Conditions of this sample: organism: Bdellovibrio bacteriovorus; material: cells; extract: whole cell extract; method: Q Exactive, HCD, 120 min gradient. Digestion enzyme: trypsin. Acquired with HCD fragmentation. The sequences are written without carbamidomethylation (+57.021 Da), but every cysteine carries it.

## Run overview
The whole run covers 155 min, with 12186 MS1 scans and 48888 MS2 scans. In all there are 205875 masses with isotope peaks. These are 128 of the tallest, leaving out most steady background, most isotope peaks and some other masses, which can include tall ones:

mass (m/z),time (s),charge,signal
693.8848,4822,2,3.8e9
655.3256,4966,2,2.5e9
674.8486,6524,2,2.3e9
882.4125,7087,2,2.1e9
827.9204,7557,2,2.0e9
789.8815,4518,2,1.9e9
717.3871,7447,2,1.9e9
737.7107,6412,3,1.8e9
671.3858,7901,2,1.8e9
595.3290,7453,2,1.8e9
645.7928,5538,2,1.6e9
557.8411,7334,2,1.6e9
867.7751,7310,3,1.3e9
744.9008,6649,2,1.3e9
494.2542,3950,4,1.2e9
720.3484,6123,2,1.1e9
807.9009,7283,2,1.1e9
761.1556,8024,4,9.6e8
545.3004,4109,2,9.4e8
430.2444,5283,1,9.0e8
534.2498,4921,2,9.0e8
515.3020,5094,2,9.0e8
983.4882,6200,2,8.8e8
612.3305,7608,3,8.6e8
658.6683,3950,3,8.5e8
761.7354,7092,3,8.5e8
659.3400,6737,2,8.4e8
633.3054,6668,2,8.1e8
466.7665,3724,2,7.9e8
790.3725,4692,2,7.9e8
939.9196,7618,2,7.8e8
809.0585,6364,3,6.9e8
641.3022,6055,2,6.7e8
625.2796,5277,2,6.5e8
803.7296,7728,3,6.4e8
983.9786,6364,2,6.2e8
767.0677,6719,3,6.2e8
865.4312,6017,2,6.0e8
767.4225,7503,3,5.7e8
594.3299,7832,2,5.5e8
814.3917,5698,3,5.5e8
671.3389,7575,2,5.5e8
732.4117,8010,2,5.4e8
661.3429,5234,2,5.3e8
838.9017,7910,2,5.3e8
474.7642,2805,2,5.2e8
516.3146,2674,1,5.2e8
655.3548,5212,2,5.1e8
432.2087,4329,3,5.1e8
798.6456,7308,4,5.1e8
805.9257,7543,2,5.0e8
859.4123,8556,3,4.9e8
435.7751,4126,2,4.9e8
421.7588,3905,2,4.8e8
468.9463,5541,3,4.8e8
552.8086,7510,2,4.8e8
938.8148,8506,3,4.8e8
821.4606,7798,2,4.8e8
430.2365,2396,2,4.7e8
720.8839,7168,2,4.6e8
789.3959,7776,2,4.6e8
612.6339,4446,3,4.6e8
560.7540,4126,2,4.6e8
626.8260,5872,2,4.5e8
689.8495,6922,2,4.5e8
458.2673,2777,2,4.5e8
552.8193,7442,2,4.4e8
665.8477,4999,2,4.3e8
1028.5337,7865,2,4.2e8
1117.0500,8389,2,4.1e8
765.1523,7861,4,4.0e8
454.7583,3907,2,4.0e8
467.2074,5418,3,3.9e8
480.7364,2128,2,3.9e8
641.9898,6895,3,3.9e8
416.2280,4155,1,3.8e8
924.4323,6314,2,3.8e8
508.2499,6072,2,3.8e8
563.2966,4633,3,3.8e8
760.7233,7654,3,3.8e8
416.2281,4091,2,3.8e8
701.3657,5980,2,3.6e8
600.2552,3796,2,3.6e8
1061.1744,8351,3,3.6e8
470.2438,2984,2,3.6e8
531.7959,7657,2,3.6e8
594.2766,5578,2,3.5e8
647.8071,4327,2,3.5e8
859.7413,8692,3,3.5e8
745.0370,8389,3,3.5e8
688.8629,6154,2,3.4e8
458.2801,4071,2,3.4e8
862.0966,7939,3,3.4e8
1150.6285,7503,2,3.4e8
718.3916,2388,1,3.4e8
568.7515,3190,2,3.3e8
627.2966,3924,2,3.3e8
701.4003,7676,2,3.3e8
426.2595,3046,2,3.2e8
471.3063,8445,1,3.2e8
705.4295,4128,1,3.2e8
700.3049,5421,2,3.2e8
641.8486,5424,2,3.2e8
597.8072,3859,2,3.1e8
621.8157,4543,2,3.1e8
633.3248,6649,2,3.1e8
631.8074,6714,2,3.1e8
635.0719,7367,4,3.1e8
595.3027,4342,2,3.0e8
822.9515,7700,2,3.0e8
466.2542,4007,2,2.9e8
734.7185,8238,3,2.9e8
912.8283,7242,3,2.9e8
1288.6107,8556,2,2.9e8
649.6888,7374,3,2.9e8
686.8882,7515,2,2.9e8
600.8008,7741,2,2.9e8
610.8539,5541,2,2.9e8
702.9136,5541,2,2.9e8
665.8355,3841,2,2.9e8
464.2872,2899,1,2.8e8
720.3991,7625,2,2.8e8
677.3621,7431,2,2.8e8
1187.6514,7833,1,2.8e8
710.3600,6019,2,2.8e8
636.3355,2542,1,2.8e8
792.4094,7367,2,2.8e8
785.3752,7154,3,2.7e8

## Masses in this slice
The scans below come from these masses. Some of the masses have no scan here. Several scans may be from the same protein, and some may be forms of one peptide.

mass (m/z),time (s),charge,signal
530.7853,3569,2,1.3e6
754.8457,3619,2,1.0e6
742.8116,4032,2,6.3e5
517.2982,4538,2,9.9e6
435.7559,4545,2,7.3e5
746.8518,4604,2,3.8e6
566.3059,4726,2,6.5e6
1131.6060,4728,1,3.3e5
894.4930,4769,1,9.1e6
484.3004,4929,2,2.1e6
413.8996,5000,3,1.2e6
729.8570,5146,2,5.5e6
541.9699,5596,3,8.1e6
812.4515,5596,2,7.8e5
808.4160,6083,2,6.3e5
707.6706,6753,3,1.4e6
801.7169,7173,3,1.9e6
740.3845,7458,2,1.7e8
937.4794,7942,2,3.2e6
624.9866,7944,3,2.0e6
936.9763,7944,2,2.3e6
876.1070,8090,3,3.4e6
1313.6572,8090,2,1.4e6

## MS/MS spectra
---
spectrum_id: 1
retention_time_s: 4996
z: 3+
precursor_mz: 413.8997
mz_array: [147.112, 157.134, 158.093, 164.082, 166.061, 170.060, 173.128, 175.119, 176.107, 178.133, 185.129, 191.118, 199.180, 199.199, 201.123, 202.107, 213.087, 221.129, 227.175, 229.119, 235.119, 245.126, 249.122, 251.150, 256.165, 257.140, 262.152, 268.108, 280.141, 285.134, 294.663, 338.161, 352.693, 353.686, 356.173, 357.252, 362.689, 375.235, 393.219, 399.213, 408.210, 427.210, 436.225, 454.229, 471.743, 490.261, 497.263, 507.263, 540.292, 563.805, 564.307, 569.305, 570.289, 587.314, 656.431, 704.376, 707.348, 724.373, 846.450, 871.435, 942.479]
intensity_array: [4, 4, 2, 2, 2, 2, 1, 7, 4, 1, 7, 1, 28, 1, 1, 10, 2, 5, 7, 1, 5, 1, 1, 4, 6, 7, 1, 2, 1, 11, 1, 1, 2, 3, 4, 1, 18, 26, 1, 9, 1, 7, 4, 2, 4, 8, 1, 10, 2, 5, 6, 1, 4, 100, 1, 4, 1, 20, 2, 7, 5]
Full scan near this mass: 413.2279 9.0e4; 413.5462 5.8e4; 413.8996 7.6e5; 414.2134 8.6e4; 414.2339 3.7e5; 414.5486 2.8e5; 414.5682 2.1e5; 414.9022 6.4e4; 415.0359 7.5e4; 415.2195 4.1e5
Interpretation: ILAAFHPDLSR (99%)
From: NADH:ubiquinone reductase (non-electrogenic) (ndh, Q6MQX0)
What each peak is: 587.314 [y5] | 199.180 [a2] | 375.235 [y3] | 724.373 [y6] | 362.689 [y6(2+)] | 285.134 [internal-FH] | 507.263 [y9(2+)] | 490.261 [y4] | 427.210 [internal-AAFH] | 175.119 [y1] | 871.435 [y7] | 227.175 [b2] | 257.140 [internal-FH-CO] | 185.129 [internal-LA] | 256.165 [internal-LAA] | 564.307 [y10(2+) 13C] | 563.805 [y10(2+)] | 942.479 [y8] | 235.119 [internal-HP] | 471.743 [y8(2+)] | 157.134 [internal-LA-CO] | 436.225 [y7(2+)] | 356.173 [internal-AFH] | 570.289 [y5-NH3] | 353.686 [y6-H2O(2+)] | 213.087 [internal-PD] | 158.093 [y1-NH3] | 173.128 [internal-LS-CO] | 229.119 [internal-DL] | 245.126 [y2-NH3] | 201.123 [internal-LS] | 707.348 [y6-NH3] | 569.305 [y5-H2O] | 262.152 [y2]

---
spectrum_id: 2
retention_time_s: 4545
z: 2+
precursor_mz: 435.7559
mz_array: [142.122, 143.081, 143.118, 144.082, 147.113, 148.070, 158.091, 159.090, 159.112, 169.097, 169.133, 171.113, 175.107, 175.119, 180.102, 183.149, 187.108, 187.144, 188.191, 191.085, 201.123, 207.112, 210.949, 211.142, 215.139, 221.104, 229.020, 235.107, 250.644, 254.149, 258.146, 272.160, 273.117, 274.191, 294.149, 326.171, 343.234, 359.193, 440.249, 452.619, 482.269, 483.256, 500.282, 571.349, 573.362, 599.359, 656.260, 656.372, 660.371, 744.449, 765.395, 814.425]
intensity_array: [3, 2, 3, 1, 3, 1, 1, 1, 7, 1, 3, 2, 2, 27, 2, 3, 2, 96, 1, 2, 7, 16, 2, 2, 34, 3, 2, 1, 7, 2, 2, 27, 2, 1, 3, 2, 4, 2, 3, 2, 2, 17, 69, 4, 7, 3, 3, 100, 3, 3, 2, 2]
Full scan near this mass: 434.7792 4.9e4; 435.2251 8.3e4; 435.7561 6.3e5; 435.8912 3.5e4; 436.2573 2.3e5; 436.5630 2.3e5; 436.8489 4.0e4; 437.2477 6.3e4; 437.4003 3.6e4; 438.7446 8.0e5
Interpretation: TLGVPLDR (95%)
From: NADH:ubiquinone reductase (non-electrogenic) (ndh, Q6MQX0)
What each peak is: 656.372 [y6] | 187.144 [a2] | 500.282 [y4] | 215.139 [b2] | 272.160 [b3] | 175.119 [y1] | 483.256 [y4-NH3] | 250.644 [y4(2+)] | 183.149 [internal-PL-CO] | 143.118 [internal-LG-CO] | 254.149 [b3-H2O] | 326.171 [internal-PLD] | 211.142 [internal-PL] | 482.269 [y4-H2O] | 273.117 [y2-NH3] | 171.113 [internal-LG] | 158.091 [y1-NH3]

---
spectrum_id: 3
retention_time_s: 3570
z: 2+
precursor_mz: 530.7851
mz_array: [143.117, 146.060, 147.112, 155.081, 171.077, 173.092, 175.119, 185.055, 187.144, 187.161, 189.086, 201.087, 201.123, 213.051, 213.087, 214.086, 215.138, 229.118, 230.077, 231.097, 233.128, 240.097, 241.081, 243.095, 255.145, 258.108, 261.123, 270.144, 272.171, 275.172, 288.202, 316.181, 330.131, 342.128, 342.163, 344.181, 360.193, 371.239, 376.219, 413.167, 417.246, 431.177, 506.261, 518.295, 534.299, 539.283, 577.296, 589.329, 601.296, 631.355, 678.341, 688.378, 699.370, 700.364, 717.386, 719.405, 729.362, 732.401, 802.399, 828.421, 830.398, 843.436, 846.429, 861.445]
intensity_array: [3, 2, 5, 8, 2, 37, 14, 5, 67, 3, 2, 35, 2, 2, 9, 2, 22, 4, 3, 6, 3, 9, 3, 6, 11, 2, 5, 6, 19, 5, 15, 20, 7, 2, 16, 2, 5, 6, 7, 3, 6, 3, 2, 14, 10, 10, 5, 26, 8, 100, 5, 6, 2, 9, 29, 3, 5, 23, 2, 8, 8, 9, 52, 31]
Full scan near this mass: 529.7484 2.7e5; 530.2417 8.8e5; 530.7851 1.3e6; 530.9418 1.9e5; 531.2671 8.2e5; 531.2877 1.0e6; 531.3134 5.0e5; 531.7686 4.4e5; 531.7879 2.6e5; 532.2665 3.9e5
Interpretation: TLEQATEIR (99%)
From: NADH:ubiquinone reductase (non-electrogenic) (ndh, Q6MQX0)
What each peak is: 187.144 [a2] | 846.429 [y7] | 717.386 [y6] | 589.329 [y5] | 215.138 [b2] | 288.202 [y2] | 518.295 [y4] | 175.119 [y1] | 700.364 [y6-NH3] | 828.421 [y7-H2O] | 417.246 [y3] | 344.181 [b3] | 699.370 [y6-H2O]

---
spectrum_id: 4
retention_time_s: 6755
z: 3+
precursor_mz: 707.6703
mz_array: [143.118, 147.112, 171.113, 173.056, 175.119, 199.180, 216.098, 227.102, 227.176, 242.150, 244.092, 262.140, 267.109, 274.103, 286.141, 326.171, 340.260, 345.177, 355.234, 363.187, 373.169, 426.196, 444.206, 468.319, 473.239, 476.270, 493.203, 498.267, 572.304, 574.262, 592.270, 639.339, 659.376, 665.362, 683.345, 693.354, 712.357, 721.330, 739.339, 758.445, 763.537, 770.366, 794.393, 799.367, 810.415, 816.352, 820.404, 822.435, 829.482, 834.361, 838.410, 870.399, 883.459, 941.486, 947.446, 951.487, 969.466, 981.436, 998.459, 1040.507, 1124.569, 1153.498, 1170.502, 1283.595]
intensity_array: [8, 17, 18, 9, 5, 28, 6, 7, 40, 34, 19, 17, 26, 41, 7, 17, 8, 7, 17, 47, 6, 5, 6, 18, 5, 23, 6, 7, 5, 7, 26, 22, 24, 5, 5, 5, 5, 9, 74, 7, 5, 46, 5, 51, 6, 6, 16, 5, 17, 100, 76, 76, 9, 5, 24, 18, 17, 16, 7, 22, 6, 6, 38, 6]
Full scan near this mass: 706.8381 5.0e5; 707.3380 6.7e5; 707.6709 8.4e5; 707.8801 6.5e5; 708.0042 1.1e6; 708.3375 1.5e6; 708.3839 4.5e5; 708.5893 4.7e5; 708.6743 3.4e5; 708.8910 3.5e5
Interpretation: EHPEVFVLGDQACYLTDK (99%)
From: NADH:ubiquinone reductase (non-electrogenic) (ndh, Q6MQX0)
What each peak is: 838.410 [b7] | 870.399 [y7] | 739.339 [b6] | 799.367 [y6] | 363.187 [y3] | 1170.502 [y10] | 267.109 [b2] | 592.270 [b5] | 476.270 [y4] | 639.339 [y5] | 244.092 [internal-DQ] | 171.113 [internal-LG] | 951.487 [b8] | 262.140 [y2] | 326.171 [internal-PEV] | 147.112 [y1] | 820.404 [b7-H2O] | 981.436 [y8-NH3] | 173.056 [internal-GD] | 721.330 [b6-H2O] | 143.118 [internal-LG-CO] | 345.177 [y3-H2O] | 286.141 [internal-LGD] | 574.262 [b5-H2O] | 227.102 [internal-PE] | 998.459 [y8] | 1283.595 [y11] | 1153.498 [y10-NH3] | 810.415 [a7] | 493.203 [b4] | 216.098 [internal-DQ-CO] | 473.239 [internal-PEVF] | 572.304 [internal-PEVFV]
Probably co-isolated: TGDVAVADADGFFK, 2+, precursor 706.84. Ions: 274.103 [b3] | 373.169 [b4] | 444.206 [b5] | 498.267 [y4] | 969.466 [y9] | 1040.507 [y10]

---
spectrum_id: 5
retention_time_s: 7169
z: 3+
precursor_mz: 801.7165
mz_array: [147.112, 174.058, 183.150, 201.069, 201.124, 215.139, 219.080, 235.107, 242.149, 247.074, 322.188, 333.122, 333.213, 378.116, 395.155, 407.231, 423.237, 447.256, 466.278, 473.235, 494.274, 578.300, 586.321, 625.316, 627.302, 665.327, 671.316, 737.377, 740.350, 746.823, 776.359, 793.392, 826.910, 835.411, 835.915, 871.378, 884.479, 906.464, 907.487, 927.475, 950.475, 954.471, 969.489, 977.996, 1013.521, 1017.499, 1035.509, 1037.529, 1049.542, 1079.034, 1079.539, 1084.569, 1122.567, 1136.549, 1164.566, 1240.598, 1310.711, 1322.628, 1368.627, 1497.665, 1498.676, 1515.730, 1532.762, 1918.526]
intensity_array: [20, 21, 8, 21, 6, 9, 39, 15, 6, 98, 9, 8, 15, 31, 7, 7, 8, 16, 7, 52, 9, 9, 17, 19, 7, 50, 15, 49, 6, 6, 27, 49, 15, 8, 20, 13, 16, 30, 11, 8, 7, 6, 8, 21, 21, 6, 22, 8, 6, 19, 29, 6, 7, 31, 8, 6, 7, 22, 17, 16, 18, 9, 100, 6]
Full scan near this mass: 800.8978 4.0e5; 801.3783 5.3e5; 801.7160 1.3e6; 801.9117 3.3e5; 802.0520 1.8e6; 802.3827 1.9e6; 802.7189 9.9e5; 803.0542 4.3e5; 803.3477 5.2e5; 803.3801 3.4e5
Interpretation: MDMATLAHPISAEELQSMNSVK (99%)
From: 3-deoxy-manno-octulosonate cytidylyltransferase (kdsB, Q6MPP1)
What each peak is: 1532.762 [y14] | 247.074 [b2] | 665.327 [y6] | 793.392 [y7] | 219.080 [a2] | 378.116 [b3] | 1136.549 [y21(2+)] | 906.464 [y8] | 1079.539 [y20(2+) 13C] | 776.359 [y7-NH3] | 1035.509 [y9] | 1322.628 [y12] | 1013.521 [y19(2+)] | 977.996 [y18(2+)] | 147.112 [y1] | 1079.034 [y20(2+)] | 1498.676 [b14 13C] | 1368.627 [b13] | 447.256 [y4] | 1497.665 [b14] | 333.213 [y3] | 826.910 [y15-NH3(2+)] | 871.378 [b8] | 215.139 [internal-TL] | 1515.730 [y14-NH3] | 578.300 [y5] | 322.188 [internal-LAH] | 927.475 [y17(2+)] | 969.489 [y18-NH3(2+)] | 333.122 [internal-SMN] | 835.411 [y15(2+)] | 1164.566 [y10] | 423.237 [internal-TLAH] | 627.302 [internal-PISAEE] | 1017.499 [y9-H2O] | 201.124 [internal-IS] | 242.149 [internal-LQ]

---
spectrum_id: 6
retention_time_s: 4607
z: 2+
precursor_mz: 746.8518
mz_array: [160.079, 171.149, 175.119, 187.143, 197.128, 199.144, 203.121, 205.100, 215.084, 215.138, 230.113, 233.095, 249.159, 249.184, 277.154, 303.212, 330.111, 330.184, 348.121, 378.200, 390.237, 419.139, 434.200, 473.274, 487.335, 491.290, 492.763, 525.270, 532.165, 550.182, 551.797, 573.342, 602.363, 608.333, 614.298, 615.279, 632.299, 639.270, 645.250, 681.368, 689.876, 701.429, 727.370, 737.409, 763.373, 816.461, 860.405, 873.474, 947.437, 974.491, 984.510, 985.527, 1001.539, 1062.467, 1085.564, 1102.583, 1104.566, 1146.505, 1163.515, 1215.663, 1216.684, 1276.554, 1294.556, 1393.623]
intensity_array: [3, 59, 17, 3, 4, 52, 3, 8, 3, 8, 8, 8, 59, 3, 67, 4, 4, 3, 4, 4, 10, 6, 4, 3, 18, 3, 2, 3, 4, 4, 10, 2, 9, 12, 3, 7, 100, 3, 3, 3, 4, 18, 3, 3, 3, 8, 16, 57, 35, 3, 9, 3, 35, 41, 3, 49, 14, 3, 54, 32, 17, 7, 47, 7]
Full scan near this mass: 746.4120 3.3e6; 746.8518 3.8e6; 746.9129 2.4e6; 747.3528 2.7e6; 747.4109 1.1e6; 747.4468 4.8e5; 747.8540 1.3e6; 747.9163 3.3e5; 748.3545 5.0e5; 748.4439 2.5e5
Interpretation: VVMTDSDLPTGSDR (99%)
From: 3-deoxy-manno-octulosonate cytidylyltransferase (kdsB, Q6MPP1)
What each peak is: 632.299 [y6] | 171.149 [a2] | 1163.515 [y11] | 199.144 [b2] | 1294.556 [y12] | 1062.467 [y10] | 947.437 [y9] | 175.119 [y1] | 860.405 [y8] | 233.095 [internal-MT] | 205.100 [internal-MT-CO] | 1276.554 [y12-H2O] | 1393.623 [y13] | 615.279 [b6-H2O] | 419.139 [internal-TDSD] | 434.200 [y4] | 348.121 [internal-MTD] | 330.111 [internal-MTD-H2O] | 639.270 [y12-NH3(2+)] | 330.184 [b3] | 727.370 [y7-H2O] | 215.084 [internal-MT-H2O]

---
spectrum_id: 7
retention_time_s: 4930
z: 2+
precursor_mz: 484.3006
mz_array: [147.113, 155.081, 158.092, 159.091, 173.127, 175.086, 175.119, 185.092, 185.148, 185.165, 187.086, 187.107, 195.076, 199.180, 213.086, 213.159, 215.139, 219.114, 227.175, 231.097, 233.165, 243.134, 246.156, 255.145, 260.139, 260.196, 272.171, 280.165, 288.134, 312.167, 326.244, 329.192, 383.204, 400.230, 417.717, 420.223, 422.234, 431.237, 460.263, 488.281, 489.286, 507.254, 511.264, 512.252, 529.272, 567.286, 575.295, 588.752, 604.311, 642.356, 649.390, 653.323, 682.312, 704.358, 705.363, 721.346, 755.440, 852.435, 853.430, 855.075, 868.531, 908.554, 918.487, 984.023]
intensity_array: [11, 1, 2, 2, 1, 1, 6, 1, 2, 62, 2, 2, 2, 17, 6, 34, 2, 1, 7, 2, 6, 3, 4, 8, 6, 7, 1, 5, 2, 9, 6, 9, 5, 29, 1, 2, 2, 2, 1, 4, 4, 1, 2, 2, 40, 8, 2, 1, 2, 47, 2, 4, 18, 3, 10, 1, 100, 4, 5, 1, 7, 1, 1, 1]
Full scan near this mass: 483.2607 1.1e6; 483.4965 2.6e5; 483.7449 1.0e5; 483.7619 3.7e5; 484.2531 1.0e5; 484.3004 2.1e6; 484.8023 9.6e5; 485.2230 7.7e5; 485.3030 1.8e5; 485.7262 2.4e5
Interpretation: VILIEAGPR (70%) or VLLIEAGPR (25%)
These differ only by I and L, which have the same mass.
From: NADH:ubiquinone reductase (non-electrogenic) (ndh, Q6MQX0)
What each peak is, assuming the first: 755.440 [y7] | 185.165 [a2] | 642.356 [y6] | 529.272 [y5] | 213.159 [b2] | 400.230 [y4] | 199.180 [internal-IL-CO] | 329.192 [y3] | 312.167 [y3-NH3] | 255.145 [y2-NH3] | 227.175 [internal-IL] | 868.531 [y8] | 175.119 [y1] | 326.244 [b3] | 383.204 [y4-NH3] | 243.134 [internal-IE] | 511.264 [y5-H2O] | 215.139 [internal-IE-CO] | 158.092 [y1-NH3] | 155.081 [internal-GP] | 272.171 [y2]

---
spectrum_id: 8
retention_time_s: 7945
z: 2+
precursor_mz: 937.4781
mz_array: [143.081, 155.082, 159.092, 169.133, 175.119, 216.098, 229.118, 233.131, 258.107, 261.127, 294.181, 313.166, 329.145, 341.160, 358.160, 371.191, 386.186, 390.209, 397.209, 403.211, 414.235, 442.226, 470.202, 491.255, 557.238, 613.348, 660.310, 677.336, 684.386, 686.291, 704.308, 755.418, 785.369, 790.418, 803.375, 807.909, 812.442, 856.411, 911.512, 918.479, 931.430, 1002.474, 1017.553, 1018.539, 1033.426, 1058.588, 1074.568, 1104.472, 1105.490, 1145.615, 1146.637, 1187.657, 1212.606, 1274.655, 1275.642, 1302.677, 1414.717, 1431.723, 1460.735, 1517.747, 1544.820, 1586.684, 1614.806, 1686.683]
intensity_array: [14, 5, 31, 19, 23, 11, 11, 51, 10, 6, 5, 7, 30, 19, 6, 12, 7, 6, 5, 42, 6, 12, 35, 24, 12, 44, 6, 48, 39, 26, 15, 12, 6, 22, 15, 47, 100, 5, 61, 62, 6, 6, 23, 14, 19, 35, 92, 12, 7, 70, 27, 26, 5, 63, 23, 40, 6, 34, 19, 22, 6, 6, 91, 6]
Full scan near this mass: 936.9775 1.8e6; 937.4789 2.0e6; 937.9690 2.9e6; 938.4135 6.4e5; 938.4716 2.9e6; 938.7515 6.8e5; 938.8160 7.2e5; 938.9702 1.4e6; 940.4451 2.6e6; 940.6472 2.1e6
Interpretation: AAADLEDLGVQIWTNTR as its M+1 isotope (99%)
From: NADH:ubiquinone reductase (non-electrogenic) (ndh, Q6MQX0)
What each peak is: 1074.568 [y9] | 918.479 [y7] | 677.336 [y5] | 1302.677 [y11] | 1431.723 [y12] | 159.092 [imm W] | 329.145 [b4] | 686.291 [b7] | 1187.657 [y10] | 491.255 [y4] | 175.119 [y1] | 1017.553 [y8] | 790.418 [y6] | 143.081 [b2] | 442.226 [b5] | 371.191 [internal-AADL] | 258.107 [internal-AAD] | 390.209 [y3] | 358.160 [internal-DLE] | 414.235 [a5] | 1544.820 [y13] | 660.310 [y5-NH3] | 856.411 [b9]

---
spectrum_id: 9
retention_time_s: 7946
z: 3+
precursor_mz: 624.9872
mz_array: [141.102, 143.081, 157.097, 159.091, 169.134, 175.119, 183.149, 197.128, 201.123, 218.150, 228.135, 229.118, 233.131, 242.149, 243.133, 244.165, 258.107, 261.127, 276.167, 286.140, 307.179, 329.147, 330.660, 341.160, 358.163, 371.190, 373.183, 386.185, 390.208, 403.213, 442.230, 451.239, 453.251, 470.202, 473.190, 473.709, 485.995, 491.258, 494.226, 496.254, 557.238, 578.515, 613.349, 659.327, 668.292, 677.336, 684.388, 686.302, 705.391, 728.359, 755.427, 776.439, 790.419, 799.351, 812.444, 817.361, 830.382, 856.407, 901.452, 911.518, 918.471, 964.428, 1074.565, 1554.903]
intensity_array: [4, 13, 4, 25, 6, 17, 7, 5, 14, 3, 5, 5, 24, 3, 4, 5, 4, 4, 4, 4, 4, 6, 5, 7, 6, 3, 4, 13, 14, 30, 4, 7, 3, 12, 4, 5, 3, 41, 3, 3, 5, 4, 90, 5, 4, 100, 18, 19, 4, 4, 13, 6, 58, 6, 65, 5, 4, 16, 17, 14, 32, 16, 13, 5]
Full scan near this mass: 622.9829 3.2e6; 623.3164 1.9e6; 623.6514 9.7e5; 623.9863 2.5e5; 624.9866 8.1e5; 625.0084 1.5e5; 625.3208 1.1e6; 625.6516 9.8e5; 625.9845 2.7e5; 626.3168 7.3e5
Interpretation: AAADLEDLGVQIWTNTR (99%)
From: NADH:ubiquinone reductase (non-electrogenic) (ndh, Q6MQX0)
What each peak is: 677.336 [y5] | 790.419 [y6] | 491.258 [y4] | 918.471 [y7] | 159.091 [imm W] | 686.302 [b7] | 901.452 [y16(2+)] | 175.119 [y1] | 856.407 [b9] | 201.123 [internal-DL-CO] | 390.208 [y3] | 143.081 [b2] | 1074.565 [y9] | 358.163 [internal-DLE] | 329.147 [b4] | 659.327 [y5-H2O] | 229.118 [internal-DL] | 330.660 [y5-NH3(2+)] | 228.135 [internal-VQ] | 258.107 [internal-AAD] | 442.230 [b5] | 243.133 [internal-LE] | 157.097 [internal-GV] | 276.167 [y2] | 668.292 [b7-H2O] | 373.183 [y3-NH3] | 286.140 [internal-DLG] | 473.190 [internal-DLED] | 371.190 [internal-AADL] | 242.149 [internal-QI]

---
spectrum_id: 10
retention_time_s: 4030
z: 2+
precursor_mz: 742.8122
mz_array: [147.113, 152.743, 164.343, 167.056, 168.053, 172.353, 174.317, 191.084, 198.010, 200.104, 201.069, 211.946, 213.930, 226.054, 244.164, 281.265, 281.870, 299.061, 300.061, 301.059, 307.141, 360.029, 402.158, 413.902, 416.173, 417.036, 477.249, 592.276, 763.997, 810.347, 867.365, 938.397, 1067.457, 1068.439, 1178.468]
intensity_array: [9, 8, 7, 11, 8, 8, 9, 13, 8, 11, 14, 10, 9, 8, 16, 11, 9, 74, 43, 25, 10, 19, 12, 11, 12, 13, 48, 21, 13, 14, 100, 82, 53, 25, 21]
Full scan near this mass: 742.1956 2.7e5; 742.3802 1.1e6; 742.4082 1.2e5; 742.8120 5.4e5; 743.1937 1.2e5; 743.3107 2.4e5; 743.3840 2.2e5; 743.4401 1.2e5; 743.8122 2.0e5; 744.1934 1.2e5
Interpretation: MSAQEAGSMDGCLK (99%)
From: 3-deoxy-manno-octulosonate cytidylyltransferase (kdsB, Q6MPP1)
What each peak is: 867.365 [y8] | 1067.457 [y10] | 477.249 [y4] | 592.276 [y5] | 201.069 [b2-H2O] | 810.347 [y7] | 191.084 [a2] | 200.104 [internal-AQ] | 147.113 [y1]

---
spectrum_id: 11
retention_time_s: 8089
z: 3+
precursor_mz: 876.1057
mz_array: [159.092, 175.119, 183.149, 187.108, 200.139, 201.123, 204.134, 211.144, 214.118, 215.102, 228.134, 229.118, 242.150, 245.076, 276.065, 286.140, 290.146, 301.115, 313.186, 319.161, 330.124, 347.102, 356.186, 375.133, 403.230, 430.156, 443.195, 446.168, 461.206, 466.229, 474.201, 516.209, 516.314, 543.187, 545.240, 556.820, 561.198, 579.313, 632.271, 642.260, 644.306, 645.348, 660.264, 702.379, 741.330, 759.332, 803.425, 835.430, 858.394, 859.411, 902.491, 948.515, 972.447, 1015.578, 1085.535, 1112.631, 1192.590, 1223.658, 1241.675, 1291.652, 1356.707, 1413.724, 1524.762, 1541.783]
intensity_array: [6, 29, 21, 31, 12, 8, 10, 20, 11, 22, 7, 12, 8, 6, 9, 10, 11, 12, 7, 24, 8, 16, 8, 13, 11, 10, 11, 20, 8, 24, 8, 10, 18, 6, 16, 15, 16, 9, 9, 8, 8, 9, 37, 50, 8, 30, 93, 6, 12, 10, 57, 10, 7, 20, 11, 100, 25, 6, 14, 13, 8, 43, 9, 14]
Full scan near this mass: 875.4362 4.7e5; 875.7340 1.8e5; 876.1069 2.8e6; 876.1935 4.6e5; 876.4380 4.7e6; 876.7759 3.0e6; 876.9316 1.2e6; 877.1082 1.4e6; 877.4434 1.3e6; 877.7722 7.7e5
Interpretation: DVACDVVVNIQGDEPLVTGELIDR (99%)
From: 3-deoxy-manno-octulosonate cytidylyltransferase (kdsB, Q6MPP1)
What each peak is: 1112.631 [y10] | 803.425 [y7] | 902.491 [y8] | 702.379 [y6] | 1413.724 [y13] | 660.264 [b6] | 187.108 [a2] | 759.332 [b7] | 175.119 [y1] | 215.102 [b2] | 183.149 [internal-PL-CO] | 1015.578 [y9] | 211.144 [internal-PL] | 446.168 [b4] | 516.314 [y4] | 561.198 [b5] | 347.102 [internal-ACD] | 556.820 [y10(2+)] | 1241.675 [y11] | 1541.783 [y14] | 375.133 [internal-CDV] | 858.394 [b8] | 200.139 [internal-NI-CO] | 301.115 [internal-QGD] | 229.118 [internal-ID] | 1085.535 [b10] | 403.230 [y3] | 214.118 [internal-VN] | 290.146 [y2] | 430.156 [internal-QGDE] | 286.140 [b3] | 645.348 [y5] | 1524.762 [y14-NH3] | 632.271 [a6] | 276.065 [internal-CD] | 474.201 [internal-CDVV] | 201.123 [internal-VT] | 1356.707 [y12] | 741.330 [b7-H2O] | 642.260 [b6-H2O] | 242.150 [internal-IQ] | 972.447 [b9] | 313.186 [internal-VVN] | 228.134 [internal-NI] | 1223.658 [y11-H2O] | 245.076 [internal-DE] | 543.187 [b5-H2O]

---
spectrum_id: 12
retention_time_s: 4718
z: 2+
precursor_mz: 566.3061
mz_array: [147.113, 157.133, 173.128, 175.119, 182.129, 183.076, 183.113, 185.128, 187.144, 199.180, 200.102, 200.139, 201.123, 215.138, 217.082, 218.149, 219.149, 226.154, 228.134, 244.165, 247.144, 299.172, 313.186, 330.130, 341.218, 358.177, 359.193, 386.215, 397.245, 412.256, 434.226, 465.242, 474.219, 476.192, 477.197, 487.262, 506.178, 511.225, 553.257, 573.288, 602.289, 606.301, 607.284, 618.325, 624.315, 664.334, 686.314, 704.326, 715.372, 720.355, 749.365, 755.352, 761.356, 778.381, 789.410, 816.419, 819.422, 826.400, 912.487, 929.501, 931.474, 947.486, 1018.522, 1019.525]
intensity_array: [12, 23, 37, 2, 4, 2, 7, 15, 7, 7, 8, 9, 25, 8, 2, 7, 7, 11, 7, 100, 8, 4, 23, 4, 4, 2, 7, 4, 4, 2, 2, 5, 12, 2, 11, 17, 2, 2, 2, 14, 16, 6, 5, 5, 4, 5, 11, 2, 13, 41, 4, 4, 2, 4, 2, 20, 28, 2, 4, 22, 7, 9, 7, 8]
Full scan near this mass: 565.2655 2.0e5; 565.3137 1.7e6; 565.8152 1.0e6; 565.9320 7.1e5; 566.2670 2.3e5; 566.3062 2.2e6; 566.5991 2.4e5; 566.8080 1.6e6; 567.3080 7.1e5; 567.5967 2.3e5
Interpretation: LAQVFVDDPK (99%)
From: 3-deoxy-manno-octulosonate cytidylyltransferase (kdsB, Q6MPP1)
What each peak is: 244.165 [y2] | 720.355 [y6] | 819.422 [y7] | 157.133 [a2] | 313.186 [b3] | 185.128 [b2] | 573.288 [y5] | 474.219 [y4] | 147.113 [y1] | 477.197 [internal-FVDD] | 226.154 [y2-H2O] | 947.486 [y8] | 200.139 [internal-QV-CO] | 200.102 [internal-AQ] | 247.144 [internal-VF] | 1019.525 [y9 13C] | 219.149 [internal-VF-CO] | 228.134 [internal-QV] | 1018.522 [y9] | 359.193 [y3] | 465.242 [y8-H2O(2+)] | 330.130 [internal-VDD] | 299.172 [internal-AQV] | 412.256 [b4]

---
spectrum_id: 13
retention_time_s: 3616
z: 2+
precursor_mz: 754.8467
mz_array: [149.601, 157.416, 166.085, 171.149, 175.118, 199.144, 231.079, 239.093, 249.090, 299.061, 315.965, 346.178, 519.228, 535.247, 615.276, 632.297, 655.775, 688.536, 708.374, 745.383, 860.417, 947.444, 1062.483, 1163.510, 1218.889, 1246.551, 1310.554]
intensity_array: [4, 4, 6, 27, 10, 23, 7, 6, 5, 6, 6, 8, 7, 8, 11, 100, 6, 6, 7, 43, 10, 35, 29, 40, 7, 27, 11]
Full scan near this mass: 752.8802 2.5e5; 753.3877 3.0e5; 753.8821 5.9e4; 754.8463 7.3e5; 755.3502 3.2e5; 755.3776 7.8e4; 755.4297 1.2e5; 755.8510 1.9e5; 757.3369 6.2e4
Relative to scan 6, the neutral mass is about 15.99 Da heavier. Recurring here: that scan's b2, y1, y6, y8, y9, y10 and y11. Moved by the same mass: that scan's b3 to 346.178, y12 to 1310.554.
Interpretation: VVM[Oxidation]TDSDLPTGSDR (99%)
From: 3-deoxy-manno-octulosonate cytidylyltransferase (kdsB, Q6MPP1)
What each peak is: 632.297 [y6] | 745.383 [y7] | 1163.510 [y11] | 947.444 [y9] | 1062.483 [y10] | 171.149 [a2] | 1246.551 [y12-CH4SO] | 199.144 [b2] | 615.276 [y6-NH3] | 1310.554 [y12] | 175.118 [y1] | 860.417 [y8] | 535.247 [y5] | 346.178 [b3] | 231.079 [internal-M[Oxidation]T-H2O] | 655.775 [y12(2+)] | 249.090 [internal-M[Oxidation]T]

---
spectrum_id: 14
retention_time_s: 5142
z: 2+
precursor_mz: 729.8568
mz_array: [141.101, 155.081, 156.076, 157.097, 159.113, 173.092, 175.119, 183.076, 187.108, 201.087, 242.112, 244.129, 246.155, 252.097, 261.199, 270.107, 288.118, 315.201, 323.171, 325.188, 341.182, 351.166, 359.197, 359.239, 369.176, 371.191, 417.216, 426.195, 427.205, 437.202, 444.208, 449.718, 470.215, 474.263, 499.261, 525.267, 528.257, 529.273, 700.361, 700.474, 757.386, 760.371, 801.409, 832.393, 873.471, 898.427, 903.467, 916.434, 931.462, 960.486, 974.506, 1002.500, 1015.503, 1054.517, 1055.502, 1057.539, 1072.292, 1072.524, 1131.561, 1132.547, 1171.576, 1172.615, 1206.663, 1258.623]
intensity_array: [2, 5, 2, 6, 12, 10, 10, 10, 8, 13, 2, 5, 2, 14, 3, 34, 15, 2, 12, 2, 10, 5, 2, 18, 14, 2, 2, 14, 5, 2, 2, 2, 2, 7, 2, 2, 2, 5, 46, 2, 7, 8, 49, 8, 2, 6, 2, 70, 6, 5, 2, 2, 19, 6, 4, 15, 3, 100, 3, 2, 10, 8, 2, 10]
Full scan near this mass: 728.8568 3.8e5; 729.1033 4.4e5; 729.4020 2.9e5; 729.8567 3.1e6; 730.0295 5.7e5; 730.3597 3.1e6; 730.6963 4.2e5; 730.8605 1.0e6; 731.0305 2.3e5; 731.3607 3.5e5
Interpretation: EASVGVDTPEDLAR (99%)
From: 3-deoxy-manno-octulosonate cytidylyltransferase (kdsB, Q6MPP1)
What each peak is: 1072.524 [y10] | 916.434 [y8] | 801.409 [y7] | 700.361 [y6] | 270.107 [b3-H2O] | 1015.503 [y9] | 359.239 [y3] | 288.118 [b3] | 426.195 [b5-H2O] | 369.176 [b4-H2O] | 201.087 [b2] | 159.113 [internal-SV-CO] | 183.076 [b2-H2O] | 175.119 [y1] | 1258.623 [y12] | 173.092 [a2] | 187.108 [internal-SV] | 474.263 [y4] | 898.427 [y8-H2O] | 1054.517 [y10-H2O] | 157.097 [internal-VG] | 244.129 [internal-SVG] | 1055.502 [y10-NH3] | 246.155 [y2] | 449.718 [y8-H2O(2+)] | 525.267 [b6-H2O] | 528.257 [y10-NH3(2+)] | 371.191 [internal-VGVD] | 444.208 [b5]
Probably co-isolated: NRIDEFGVAEPSISQQGANR, 3+, precursor 730.03. Ions: 499.261 [b4] | 760.371 [y7] | 832.393 [b7] | 931.462 [b8] | 960.486 [y9] | 1002.500 [b9] | 1057.539 [y10]

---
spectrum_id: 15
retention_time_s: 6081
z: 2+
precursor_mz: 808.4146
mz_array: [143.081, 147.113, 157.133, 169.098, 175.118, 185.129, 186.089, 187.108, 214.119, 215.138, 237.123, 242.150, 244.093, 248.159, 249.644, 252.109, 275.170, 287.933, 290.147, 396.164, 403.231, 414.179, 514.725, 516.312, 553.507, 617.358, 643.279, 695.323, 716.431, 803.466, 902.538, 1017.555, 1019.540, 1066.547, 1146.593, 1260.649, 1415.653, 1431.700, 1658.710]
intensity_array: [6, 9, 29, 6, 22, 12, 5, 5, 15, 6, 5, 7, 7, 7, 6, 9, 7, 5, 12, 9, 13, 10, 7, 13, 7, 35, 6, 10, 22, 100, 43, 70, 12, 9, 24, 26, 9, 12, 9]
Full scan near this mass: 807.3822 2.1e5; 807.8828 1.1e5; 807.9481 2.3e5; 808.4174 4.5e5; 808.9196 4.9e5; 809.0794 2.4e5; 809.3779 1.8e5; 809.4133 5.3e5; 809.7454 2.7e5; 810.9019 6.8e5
Interpretation: ALGNNEDVSVTLIDR (99%)
From: NADH:ubiquinone reductase (non-electrogenic) (ndh, Q6MQX0)
What each peak is: 803.466 [y7] | 1017.555 [y9] | 902.538 [y8] | 617.358 [y5] | 157.133 [a2] | 1260.649 [y11] | 1146.593 [y10] | 716.431 [y6] | 175.118 [y1] | 516.312 [y4] | 403.231 [y3] | 1431.700 [y13] | 290.147 [y2] | 185.129 [b2] | 242.150 [b3] | 244.093 [internal-NE] | 169.098 [internal-VS-H2O] | 215.138 [internal-TL] | 187.108 [internal-VS]

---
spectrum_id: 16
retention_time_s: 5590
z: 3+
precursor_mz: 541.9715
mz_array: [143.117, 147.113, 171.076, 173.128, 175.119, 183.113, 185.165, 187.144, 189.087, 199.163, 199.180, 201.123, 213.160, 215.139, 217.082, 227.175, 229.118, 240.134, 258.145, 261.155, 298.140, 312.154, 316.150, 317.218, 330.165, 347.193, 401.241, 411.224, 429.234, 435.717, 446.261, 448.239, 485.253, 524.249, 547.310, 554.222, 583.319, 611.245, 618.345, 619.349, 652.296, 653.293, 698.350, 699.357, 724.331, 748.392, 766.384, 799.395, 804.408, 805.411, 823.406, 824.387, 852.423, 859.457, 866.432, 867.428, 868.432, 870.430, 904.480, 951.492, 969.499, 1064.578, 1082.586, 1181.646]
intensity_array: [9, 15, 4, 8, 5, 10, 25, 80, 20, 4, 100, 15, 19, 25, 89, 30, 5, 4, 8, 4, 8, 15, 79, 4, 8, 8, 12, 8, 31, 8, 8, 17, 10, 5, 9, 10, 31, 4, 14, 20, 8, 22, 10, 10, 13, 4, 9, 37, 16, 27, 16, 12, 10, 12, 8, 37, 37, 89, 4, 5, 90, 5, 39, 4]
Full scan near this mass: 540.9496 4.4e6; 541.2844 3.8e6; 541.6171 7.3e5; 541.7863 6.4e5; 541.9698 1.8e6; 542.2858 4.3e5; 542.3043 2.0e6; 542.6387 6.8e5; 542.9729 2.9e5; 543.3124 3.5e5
Interpretation: LLSEVIVATDHEGIK (99%)
From: 3-deoxy-manno-octulosonate cytidylyltransferase (kdsB, Q6MPP1)
What each peak is: 199.180 [a2] | 969.499 [y9] | 217.082 [internal-SE] | 870.430 [y8] | 316.150 [internal-SEV] | 1082.586 [y10] | 799.395 [y7] | 429.234 [y4-NH3] | 583.319 [y5] | 227.175 [b2] | 185.165 [internal-VI-CO] | 189.087 [internal-SE-CO] | 213.160 [internal-VI] | 147.113 [y1] | 201.123 [internal-LS] | 312.154 [internal-LSE-H2O] | 183.113 [internal-LS-H2O] | 485.253 [y9(2+)] | 698.350 [y6] | 852.423 [y8-H2O] | 446.261 [y4] | 298.140 [internal-SEV-H2O] | 173.128 [internal-LS-CO] | 330.165 [internal-LSE] | 435.717 [y8(2+)] | 1064.578 [y10-H2O] | 229.118 [internal-EV] | 951.492 [y9-H2O] | 1181.646 [y11] | 317.218 [y3]
Probably co-isolated: IGTVTMNVGEAVTAEK, 3+, precursor 540.62. Ions: 347.193 [y3] | 448.239 [y4] | 547.310 [y5] | 618.345 [y6] | 804.408 [y8]

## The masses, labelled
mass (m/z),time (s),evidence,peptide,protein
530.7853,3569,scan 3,TLEQATEIR,ndh
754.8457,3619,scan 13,VVM[Oxidation]TDSDLPTGSDR,kdsB
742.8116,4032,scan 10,MSAQEAGSMDGCLK,kdsB
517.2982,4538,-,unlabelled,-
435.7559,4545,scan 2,TLGVPLDR,ndh
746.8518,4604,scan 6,VVMTDSDLPTGSDR,kdsB
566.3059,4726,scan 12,LAQVFVDDPK,kdsB
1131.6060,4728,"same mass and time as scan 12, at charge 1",LAQVFVDDPK,kdsB
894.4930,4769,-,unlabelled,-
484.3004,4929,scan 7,VILIEAGPR (I or L uncertain),ndh
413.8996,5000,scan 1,ILAAFHPDLSR,ndh
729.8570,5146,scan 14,EASVGVDTPEDLAR,kdsB
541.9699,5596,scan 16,LLSEVIVATDHEGIK,kdsB
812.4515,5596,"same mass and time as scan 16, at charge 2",LLSEVIVATDHEGIK,kdsB
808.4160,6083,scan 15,ALGNNEDVSVTLIDR,ndh
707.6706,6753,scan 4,EHPEVFVLGDQACYLTDK,ndh
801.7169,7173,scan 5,MDMATLAHPISAEELQSMNSVK,kdsB
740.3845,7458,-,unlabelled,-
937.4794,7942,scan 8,AAADLEDLGVQIWTNTR as its M+1 isotope,ndh
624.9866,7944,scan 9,AAADLEDLGVQIWTNTR,ndh
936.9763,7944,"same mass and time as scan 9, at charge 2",AAADLEDLGVQIWTNTR,ndh
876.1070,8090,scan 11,DVACDVVVNIQGDEPLVTGELIDR,kdsB
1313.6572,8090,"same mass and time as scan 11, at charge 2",DVACDVVVNIQGDEPLVTGELIDR,kdsB

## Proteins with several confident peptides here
- Scans 1, 2, 3, 4, 7, 8, 9 and 15: 7 peptides of NADH:ubiquinone reductase (non-electrogenic) (ndh, Q6MQX0). These scans cover residues 26-40, 131-139, 202-221, 223-239, 274-281 and 295-312 of its 429 residues.
- Scans 5, 6, 10, 11, 12, 13, 14 and 16: 7 peptides of 3-deoxy-manno-octulosonate cytidylyltransferase (kdsB, Q6MPP1). These scans cover residues 42-56, 66-79, 86-141, 163-176 and 224-237 of its 247 residues.